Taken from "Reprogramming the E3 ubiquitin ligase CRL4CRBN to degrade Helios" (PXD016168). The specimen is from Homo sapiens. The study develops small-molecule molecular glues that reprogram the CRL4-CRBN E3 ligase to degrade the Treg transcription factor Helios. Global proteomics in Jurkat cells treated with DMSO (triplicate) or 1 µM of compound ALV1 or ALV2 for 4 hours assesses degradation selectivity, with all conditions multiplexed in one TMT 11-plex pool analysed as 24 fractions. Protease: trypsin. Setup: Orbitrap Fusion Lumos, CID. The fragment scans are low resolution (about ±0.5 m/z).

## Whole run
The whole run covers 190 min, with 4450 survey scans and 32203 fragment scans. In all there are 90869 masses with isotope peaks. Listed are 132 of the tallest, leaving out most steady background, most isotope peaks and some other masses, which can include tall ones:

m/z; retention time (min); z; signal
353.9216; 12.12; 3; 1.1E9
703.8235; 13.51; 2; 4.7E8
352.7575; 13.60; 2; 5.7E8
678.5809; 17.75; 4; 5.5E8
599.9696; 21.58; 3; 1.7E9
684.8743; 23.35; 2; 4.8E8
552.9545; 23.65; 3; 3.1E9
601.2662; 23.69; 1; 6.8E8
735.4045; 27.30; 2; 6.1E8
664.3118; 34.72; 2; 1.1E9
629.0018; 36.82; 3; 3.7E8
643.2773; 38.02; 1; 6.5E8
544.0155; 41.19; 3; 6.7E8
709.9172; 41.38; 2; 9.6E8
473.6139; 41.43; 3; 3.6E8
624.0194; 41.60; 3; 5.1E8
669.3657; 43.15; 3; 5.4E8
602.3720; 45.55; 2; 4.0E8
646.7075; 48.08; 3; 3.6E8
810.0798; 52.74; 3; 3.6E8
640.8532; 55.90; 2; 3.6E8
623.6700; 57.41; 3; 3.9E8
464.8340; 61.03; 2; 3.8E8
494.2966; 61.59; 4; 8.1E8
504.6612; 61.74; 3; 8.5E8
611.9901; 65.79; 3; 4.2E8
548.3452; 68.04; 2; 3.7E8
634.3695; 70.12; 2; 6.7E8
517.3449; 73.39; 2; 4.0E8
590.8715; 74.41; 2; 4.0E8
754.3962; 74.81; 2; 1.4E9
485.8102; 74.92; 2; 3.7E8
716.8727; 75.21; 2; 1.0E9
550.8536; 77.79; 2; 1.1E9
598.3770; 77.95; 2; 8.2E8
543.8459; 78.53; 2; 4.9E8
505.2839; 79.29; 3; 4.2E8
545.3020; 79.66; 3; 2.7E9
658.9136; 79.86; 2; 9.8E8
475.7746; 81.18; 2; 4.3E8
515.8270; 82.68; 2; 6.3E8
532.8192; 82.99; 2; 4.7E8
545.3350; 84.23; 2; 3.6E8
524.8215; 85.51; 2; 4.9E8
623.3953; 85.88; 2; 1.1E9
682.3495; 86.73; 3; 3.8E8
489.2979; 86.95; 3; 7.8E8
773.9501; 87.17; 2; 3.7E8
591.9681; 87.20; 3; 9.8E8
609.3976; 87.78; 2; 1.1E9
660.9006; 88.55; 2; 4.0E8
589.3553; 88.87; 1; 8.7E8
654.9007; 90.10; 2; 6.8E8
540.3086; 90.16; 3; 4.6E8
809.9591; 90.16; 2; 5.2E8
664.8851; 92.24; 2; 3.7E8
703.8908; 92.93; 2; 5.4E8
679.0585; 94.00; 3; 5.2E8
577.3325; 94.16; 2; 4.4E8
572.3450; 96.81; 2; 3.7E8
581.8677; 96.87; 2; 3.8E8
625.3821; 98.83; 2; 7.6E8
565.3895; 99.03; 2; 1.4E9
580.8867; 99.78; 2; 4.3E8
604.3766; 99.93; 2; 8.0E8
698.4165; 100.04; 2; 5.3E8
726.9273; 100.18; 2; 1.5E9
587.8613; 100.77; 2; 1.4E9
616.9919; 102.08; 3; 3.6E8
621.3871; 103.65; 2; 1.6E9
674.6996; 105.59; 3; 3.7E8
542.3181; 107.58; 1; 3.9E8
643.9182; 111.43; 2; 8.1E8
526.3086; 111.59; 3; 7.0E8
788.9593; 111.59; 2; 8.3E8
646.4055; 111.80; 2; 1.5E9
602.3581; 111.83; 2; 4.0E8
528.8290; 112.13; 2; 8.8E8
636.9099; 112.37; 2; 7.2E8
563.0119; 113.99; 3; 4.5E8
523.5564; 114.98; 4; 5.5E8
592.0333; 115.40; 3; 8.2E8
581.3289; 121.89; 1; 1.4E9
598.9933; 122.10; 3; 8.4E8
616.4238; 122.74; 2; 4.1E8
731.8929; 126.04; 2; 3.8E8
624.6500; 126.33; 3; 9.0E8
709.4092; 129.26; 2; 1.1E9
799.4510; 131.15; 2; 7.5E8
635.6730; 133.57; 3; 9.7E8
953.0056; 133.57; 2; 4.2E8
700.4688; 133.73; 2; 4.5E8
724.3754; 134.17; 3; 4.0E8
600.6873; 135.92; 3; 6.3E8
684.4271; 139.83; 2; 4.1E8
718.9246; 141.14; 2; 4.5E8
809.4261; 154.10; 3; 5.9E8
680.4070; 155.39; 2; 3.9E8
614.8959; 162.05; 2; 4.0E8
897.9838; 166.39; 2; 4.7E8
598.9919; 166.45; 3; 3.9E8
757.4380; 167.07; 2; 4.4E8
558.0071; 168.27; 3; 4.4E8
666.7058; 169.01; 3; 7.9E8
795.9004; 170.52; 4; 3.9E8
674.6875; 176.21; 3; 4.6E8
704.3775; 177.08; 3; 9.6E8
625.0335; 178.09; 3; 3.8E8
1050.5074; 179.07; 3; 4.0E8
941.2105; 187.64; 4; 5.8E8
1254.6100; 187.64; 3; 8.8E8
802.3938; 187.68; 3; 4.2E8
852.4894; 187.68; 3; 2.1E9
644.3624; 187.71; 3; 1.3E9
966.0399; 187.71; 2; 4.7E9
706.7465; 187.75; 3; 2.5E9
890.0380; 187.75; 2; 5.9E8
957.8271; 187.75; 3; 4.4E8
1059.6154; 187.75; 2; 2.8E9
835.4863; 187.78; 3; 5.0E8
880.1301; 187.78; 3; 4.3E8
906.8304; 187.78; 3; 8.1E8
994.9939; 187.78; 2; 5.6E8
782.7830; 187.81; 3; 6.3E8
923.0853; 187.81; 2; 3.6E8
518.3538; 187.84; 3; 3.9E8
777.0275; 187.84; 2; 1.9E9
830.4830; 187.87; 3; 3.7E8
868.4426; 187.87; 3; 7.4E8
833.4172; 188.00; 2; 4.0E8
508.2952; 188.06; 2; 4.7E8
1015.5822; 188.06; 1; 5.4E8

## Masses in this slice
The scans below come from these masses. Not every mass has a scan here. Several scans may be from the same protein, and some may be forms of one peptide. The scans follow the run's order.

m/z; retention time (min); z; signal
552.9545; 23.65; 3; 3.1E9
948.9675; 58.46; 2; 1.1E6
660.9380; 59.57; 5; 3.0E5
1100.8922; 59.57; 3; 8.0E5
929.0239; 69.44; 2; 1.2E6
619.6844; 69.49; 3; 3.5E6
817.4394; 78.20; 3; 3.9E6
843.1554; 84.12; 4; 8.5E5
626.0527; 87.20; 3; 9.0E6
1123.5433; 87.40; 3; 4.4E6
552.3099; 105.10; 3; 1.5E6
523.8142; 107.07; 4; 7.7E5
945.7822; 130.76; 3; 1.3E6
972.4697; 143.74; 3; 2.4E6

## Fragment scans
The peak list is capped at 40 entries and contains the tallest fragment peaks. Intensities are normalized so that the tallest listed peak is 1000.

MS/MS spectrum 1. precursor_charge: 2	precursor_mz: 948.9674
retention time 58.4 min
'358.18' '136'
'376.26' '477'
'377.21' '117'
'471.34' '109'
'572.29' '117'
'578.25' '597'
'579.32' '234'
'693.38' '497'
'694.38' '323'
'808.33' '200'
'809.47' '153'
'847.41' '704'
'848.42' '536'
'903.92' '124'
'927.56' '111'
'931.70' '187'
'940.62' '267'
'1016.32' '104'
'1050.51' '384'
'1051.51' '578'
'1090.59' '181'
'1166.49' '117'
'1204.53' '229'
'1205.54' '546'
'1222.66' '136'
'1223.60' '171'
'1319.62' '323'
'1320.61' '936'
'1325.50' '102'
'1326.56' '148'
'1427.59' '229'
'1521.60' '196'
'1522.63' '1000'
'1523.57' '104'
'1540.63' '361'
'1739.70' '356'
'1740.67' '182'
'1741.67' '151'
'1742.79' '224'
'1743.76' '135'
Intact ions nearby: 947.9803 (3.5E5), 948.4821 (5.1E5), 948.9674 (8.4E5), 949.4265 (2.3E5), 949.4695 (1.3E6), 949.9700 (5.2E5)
Interpretation: (+229.16)-QLTC(+57.02)DLEDDSDK(+229.16) 99%
Fragment matches:
- 358.18: b1
- 376.26: y1
- 377.21: y1 M+1
- 471.34: b2
- 572.29: b3
- 578.25: y3
- 579.32: y3 M+1
- 693.38: y4
- 808.33: y5
- 847.41: b5
- 1050.51: y7
- 1204.53: b8
- 1319.62: b9
- 1325.50: y9
- 1521.60: b11
- 1522.63: y11-17
- 1523.57: y11-17 M+1

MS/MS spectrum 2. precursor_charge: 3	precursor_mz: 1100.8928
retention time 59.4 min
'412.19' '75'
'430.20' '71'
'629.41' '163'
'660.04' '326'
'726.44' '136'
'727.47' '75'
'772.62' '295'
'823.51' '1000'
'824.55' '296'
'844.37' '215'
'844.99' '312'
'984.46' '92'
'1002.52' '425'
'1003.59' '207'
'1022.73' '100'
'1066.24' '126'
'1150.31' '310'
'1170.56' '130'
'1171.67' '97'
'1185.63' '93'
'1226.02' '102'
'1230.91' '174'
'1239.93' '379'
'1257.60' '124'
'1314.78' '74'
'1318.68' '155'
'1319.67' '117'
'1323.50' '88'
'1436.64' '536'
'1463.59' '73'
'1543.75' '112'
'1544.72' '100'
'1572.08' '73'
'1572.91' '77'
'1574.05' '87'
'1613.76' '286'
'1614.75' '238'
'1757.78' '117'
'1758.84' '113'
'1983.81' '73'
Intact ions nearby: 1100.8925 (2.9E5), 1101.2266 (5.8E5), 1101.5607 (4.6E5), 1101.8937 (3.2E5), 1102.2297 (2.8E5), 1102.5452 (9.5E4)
Interpretation: (+229.16)-SLPESTSAPASGPSDGSPQPC(+57.02)THPPGPVK(+229.16) 99%
Fragment matches:
- 430.20: b2
- 629.41: y4
- 660.04: y10^2
- 726.44: y5
- 727.47: y5 M+1
- 772.62: y12^2
- 823.51: y6
- 824.55: y6 M+1
- 844.37: b6 or y14^2
- 984.46: b8-18
- 1002.52: b8
- 1003.59: b8 M+1
- 1022.73: y18^2
- 1066.24: y19^2
- 1150.31: y21^2
- 1170.56: b10
- 1171.67: b10 M+1
- 1185.63: y22^2
- 1230.91: b23-18^2 or b23-17^2
- 1239.93: b23^2
- 1257.60: b11
- 1318.68: y10
- 1319.67: y10 M+1
- 1323.50: y25^2
- 1436.64: y27^2
- 1463.59: b28^2
- 1543.75: y12
- 1544.72: y12 M+1
- 1613.76: b15
- 1614.75: b15 M+1
- 1757.78: b17
- 1758.84: b17 M+1

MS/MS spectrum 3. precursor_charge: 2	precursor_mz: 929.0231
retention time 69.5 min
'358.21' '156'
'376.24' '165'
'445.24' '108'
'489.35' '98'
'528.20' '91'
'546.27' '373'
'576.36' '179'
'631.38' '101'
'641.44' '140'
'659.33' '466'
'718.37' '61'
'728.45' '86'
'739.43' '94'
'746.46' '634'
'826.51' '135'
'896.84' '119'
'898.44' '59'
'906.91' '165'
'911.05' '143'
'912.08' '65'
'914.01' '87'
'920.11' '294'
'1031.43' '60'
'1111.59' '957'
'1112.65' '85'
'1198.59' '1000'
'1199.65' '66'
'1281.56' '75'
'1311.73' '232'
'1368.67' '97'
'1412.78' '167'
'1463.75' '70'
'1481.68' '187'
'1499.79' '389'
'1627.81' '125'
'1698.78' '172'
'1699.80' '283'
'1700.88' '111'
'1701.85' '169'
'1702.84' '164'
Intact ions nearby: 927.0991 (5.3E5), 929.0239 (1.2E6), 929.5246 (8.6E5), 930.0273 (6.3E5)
Interpretation: (+229.16)-QSTISPSTSYSLK(+229.16) 99%
Fragment matches:
- 358.21: b1
- 376.24: y1
- 445.24: b2
- 489.35: y2
- 528.20: b3-18
- 546.27: b3
- 576.36: y3
- 631.38: a4
- 641.44: b4-18
- 659.33: b4
- 718.37: a5
- 728.45: b5-18
- 739.43: y4
- 746.46: b5
- 826.51: y5
- 920.11: prec-18^2
- 1031.43: b8
- 1111.59: y8
- 1112.65: y8 M+1
- 1198.59: y9
- 1199.65: y9 M+1
- 1281.56: b10
- 1311.73: y10
- 1368.67: b11
- 1412.78: y11
- 1463.75: b12-18
- 1481.68: b12
- 1499.79: y12

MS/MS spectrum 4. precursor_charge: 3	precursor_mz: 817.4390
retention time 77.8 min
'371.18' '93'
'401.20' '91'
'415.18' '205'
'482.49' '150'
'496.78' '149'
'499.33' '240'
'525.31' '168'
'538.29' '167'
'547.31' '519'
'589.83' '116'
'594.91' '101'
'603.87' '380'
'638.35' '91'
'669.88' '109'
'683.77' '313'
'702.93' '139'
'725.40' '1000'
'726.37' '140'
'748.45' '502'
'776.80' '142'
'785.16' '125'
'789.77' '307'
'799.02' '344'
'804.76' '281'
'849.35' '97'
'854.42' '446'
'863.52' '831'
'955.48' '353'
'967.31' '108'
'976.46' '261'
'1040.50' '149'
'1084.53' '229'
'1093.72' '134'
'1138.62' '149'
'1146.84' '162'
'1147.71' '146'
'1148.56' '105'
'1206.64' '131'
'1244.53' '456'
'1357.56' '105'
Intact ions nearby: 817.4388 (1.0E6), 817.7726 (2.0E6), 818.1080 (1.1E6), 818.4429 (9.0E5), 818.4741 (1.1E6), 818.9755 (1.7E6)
Interpretation: (+229.16)-K(+229.16)LEYTIC(+57.02)ETEPEQPVR 99%
Fragment matches:
- 371.18: y3
- 496.78: b4^2
- 499.33: y4
- 547.31: b5^2
- 603.87: b6^2
- 683.77: b7^2
- 725.40: y6
- 726.37: y6 M+1
- 748.45: b8^2
- 799.02: b9^2
- 854.42: y7
- 863.52: b10^2
- 955.48: y8
- 976.46: b12^2
- 1040.50: b13^2
- 1084.53: y9
- 1093.72: b5
- 1138.62: b15^2
- 1206.64: b6
- 1244.53: y10
- 1357.56: y11

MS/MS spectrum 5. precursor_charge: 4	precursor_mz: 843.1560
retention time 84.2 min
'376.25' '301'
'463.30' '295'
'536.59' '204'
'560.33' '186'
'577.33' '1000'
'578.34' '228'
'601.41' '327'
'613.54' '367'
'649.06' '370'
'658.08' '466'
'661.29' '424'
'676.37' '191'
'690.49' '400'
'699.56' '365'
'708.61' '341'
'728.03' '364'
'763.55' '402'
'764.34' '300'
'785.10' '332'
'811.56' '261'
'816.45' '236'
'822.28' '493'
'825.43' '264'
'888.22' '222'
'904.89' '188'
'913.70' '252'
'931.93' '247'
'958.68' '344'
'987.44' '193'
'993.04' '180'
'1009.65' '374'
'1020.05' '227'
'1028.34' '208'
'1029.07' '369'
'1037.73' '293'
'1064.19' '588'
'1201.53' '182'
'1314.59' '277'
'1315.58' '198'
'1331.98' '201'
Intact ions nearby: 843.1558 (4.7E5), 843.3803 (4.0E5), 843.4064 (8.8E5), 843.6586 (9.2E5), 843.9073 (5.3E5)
Interpretation: (+229.16)-GESASPANEEITEEQNGTAN(+0.98)GFSEINSK(+229.16) 45%; alternatively (+229.16)-GESASPANEEITEEQN(+0.98)GTANGFSEINSK(+229.16) 35%; alternatively another sequence or form 20%
The doubt is over which residue is modified.
Fragment matches (best match):
- 376.25: y1
- 463.30: y2
- 560.33: y3-17
- 577.33: y3
- 578.34: y3 M+1
- 613.54: y9^2
- 649.06: y10^2
- 661.29: b5
- 690.49: y4
- 699.56: y11^2
- 728.03: y12^2
- 785.10: y13^2
- 904.89: y15-17^2 or y15-18^2
- 913.70: y15^2
- 958.68: b16^2
- 987.44: b17^2
- 1028.34: y17^2 or b18-18^2
- 1037.73: b18^2
- 1064.19: b19-18^2
- 1201.53: b10
- 1314.59: b11
- 1315.58: b11 M+1

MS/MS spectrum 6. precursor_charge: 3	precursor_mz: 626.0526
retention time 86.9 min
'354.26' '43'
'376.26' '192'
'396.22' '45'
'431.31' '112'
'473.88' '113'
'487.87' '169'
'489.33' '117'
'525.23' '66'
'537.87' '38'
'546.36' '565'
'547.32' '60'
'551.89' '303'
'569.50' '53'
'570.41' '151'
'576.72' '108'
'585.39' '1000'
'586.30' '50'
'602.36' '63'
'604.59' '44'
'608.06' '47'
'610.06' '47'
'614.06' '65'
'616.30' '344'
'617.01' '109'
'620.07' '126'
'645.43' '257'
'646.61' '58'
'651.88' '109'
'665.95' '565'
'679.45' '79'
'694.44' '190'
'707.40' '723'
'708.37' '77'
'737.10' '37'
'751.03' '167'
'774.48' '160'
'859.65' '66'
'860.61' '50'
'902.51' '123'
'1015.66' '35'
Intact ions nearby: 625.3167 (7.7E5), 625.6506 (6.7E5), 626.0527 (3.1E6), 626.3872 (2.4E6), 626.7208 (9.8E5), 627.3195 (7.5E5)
Interpretation: (+229.16)-QVIHPGLQEVGLK(+229.16) 99%
Fragment matches:
- 354.26: b4^2
- 376.26: y1
- 431.31: b6^2
- 487.87: b7^2
- 489.33: y2
- 546.36: y3
- 547.32: y3 M+1
- 551.89: b8^2
- 570.41: b3
- 585.39: y9^2
- 616.30: b9^2
- 620.07: prec-18^3
- 645.43: y4
- 646.61: y4 M+1
- 665.95: b10^2
- 679.45: a4
- 694.44: b11^2
- 707.40: b4
- 708.37: b4 M+1
- 751.03: b12^2 or y12-18^2
- 774.48: y5
- 902.51: y6
- 1015.66: y7

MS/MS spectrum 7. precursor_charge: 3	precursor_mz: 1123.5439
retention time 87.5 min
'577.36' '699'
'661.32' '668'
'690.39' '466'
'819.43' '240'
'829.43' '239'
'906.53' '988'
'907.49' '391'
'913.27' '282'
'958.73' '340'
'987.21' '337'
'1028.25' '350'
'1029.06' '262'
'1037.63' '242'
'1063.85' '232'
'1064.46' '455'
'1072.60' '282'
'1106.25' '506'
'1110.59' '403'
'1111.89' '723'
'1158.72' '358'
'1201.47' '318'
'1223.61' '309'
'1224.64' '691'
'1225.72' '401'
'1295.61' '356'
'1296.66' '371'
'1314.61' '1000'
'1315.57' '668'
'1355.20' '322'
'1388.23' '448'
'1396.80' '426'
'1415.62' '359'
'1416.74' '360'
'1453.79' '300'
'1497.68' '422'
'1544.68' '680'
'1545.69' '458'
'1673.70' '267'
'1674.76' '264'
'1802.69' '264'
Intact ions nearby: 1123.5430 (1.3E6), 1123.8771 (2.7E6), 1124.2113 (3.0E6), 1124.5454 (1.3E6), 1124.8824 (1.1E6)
Interpretation: (+229.16)-GESASPANEEITEEQNGTANGFSEINSK(+229.16) 99%
Fragment matches:
- 577.36: y3
- 661.32: b5
- 690.39: y4
- 819.43: y5
- 829.43: b7
- 906.53: y6
- 907.49: y6 M+1
- 913.27: y15^2
- 958.73: b16^2
- 987.21: b17^2
- 1028.25: y17^2
- 1037.63: b18^2
- 1063.85: b19-18^2
- 1072.60: b9
- 1110.59: y8
- 1158.72: b21^2
- 1201.47: b10
- 1224.64: y9
- 1225.72: y9 M+1
- 1295.61: y10
- 1296.66: b11-18
- 1314.61: b11
- 1315.57: b11 M+1
- 1396.80: y11 or b25^2
- 1415.62: b12
- 1416.74: b12 M+1
- 1453.79: y12 or b26^2
- 1544.68: b13
- 1545.69: b13 M+1
- 1673.70: b14
- 1674.76: b14 M+1

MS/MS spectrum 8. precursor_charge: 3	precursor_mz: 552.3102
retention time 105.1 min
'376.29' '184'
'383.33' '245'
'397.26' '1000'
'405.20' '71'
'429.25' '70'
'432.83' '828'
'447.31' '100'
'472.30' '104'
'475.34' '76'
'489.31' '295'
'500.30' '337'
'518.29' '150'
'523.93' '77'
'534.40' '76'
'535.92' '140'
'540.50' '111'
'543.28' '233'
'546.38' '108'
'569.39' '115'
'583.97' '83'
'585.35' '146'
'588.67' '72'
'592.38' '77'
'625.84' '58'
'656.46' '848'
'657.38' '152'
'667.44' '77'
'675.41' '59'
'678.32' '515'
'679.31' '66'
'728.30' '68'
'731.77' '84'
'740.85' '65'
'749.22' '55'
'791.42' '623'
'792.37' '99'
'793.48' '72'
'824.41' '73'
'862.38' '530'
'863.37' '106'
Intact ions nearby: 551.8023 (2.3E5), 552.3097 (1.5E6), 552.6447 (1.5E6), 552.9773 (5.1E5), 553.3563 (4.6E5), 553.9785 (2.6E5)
Interpretation: (+229.16)-IEIAHALC(+57.02)LTER 99%
Fragment matches:
- 397.26: b5^2
- 405.20: y3
- 432.83: b6^2
- 472.30: b2
- 489.31: b7^2
- 500.30: y8^2
- 518.29: y4
- 535.92: y9^2
- 546.38: prec-18^3
- 569.39: b8^2
- 585.35: b3
- 592.38: y10^2
- 625.84: b9^2
- 656.46: b4
- 657.38: b4 M+1
- 667.44: b10-18^2
- 678.32: y5
- 679.31: y5 M+1
- 740.85: b11^2
- 791.42: y6
- 792.37: y6 M+1
- 793.48: b5
- 862.38: y7
- 863.37: y7 M+1

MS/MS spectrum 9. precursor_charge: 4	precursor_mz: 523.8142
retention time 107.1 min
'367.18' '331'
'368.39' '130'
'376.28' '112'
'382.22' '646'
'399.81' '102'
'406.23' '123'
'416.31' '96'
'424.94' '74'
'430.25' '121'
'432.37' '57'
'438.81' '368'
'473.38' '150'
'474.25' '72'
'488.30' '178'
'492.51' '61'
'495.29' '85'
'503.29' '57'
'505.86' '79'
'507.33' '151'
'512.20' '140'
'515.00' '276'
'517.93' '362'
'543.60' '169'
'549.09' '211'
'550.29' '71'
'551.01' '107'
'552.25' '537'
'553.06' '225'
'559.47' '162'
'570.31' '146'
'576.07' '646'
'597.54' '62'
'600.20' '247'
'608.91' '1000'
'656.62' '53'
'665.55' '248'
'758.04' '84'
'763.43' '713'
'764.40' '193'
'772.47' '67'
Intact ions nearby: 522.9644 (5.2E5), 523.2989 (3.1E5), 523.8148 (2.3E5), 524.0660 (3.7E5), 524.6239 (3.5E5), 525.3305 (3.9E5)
Interpretation: (+229.16)-HPNGQIVQLLPLHQLR 99%
Fragment matches:
- 367.18: b1
- 382.22: b5^2 or y6^2
- 416.31: y3
- 438.81: b6^2 or y7^2
- 488.30: b7^2
- 495.29: y8^2
- 505.86: y13^3
- 552.25: b8^2
- 559.47: y9^2
- 576.07: y15^3
- 608.91: y10^2 or b9^2
- 665.55: y11^2 or b10^2
- 758.04: y13^2
- 763.43: y6
- 764.40: y6 M+1

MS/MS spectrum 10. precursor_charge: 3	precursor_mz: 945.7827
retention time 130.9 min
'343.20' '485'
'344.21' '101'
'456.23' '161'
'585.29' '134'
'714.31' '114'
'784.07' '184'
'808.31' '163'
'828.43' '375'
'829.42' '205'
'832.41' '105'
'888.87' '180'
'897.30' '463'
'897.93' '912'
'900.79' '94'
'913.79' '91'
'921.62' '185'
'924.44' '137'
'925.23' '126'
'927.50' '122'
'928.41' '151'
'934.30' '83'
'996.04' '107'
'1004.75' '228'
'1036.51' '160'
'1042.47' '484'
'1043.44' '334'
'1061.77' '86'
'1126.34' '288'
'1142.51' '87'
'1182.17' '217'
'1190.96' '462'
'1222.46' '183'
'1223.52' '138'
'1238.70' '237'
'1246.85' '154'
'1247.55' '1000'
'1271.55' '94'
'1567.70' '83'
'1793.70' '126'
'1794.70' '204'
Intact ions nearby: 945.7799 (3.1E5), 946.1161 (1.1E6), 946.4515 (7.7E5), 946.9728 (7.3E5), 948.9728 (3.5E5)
Interpretation: (+229.16)-EFNGMIN(+0.98)GETNENIDVNEELPAR 95%
Fragment matches:
- 343.20: y3
- 456.23: y4
- 585.29: y5
- 714.31: y6
- 784.07: b12^2
- 808.31: b5
- 828.43: y7
- 829.42: y7 M+1
- 888.87: b14-18^2 or b14-17^2
- 897.30: b14^2
- 900.79: y16^2
- 927.50: y8
- 1004.75: b16^2
- 1036.51: b7
- 1042.47: y9
- 1043.44: y9 M+1
- 1061.77: b17^2
- 1126.34: b18^2
- 1190.96: b19^2
- 1222.46: b9
- 1223.52: b9 M+1
- 1247.55: b20^2
- 1793.70: b14

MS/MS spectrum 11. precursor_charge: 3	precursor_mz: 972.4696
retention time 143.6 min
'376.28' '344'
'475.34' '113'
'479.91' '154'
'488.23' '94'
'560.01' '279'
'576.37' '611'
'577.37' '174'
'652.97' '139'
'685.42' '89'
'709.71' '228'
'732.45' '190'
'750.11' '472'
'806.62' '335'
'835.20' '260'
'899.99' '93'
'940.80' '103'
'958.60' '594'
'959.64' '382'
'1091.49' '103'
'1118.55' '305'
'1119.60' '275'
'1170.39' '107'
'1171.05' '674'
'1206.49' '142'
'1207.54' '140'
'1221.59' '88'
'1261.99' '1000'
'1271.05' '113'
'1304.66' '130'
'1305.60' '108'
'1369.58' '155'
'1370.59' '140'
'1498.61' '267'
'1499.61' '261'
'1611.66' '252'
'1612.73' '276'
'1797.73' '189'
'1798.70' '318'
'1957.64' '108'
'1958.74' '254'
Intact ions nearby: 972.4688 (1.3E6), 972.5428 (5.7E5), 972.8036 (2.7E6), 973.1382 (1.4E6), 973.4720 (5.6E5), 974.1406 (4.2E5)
Interpretation: (+229.16)-EEPLDDYDYELGEC(+57.02)PEGVTVK(+229.16) 99%
Fragment matches:
- 376.28: y1
- 475.34: y2
- 479.91: y7^2
- 488.23: b2
- 560.01: y8^2
- 576.37: y3
- 577.37: y3 M+1
- 652.97: y10^2
- 685.42: b9^2
- 709.71: y11^2
- 732.45: y5
- 750.11: b10^2
- 806.62: b11^2
- 835.20: b12^2
- 958.60: y7
- 959.64: y7 M+1
- 1091.49: b7
- 1118.55: y8
- 1170.39: b18^2
- 1206.49: b8
- 1261.99: b20-18^2
- 1271.05: b20^2
- 1304.66: y10
- 1305.60: y10 M+1
- 1369.58: b9
- 1370.59: b9 M+1
- 1498.61: b10
- 1499.61: b10 M+1
- 1611.66: b11
- 1612.73: b11 M+1
- 1797.73: b13
- 1957.64: b14

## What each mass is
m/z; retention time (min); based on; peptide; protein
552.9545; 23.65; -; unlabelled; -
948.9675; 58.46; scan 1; (+229.16)-QLTC(+57.02)DLEDDSDK(+229.16); MGA
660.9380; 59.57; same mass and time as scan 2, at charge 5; (+229.16)-SLPESTSAPASGPSDGSPQPC(+57.02)THPPGPVK(+229.16); NFKBIE
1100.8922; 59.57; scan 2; (+229.16)-SLPESTSAPASGPSDGSPQPC(+57.02)THPPGPVK(+229.16); NFKBIE
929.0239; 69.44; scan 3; (+229.16)-QSTISPSTSYSLK(+229.16); MGA
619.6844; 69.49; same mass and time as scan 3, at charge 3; (+229.16)-QSTISPSTSYSLK(+229.16); MGA
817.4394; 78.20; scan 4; (+229.16)-K(+229.16)LEYTIC(+57.02)ETEPEQPVR; MGA
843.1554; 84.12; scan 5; (+229.16)-GESASPANEEITEEQNGTAN(+0.98)GFSEINSK(+229.16) (only a guess); SUZ12, if the peptide is right
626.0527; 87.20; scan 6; (+229.16)-QVIHPGLQEVGLK(+229.16); MGA
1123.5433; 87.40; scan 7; (+229.16)-GESASPANEEITEEQNGTANGFSEINSK(+229.16); SUZ12
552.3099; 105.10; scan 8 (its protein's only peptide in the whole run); (+229.16)-IEIAHALC(+57.02)LTER; HOXA7 (or a close relative) (rests on one peptide)
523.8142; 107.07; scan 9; (+229.16)-HPNGQIVQLLPLHQLR; MGA
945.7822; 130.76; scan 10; (+229.16)-EFNGMIN(+0.98)GETNENIDVNEELPAR; SUZ12
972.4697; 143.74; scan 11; (+229.16)-EEPLDDYDYELGEC(+57.02)PEGVTVK(+229.16); MGA

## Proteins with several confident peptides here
- Scans 1, 3, 4, 6, 9 and 11: 6 peptides of MAX gene-associated protein (MGA, Q8IWI9). These scans cover residues 383-403, 721-733, 875-887, 1140-1155, 1292-1303 and 1803-1818 of its 3065 residues.
- Scans 7 and 10: 2 peptides of Polycomb protein SUZ12 (SUZ12, Q15022). These scans cover residues 261-283 and 691-718 of its 739 residues. Scan 5 may belong here too.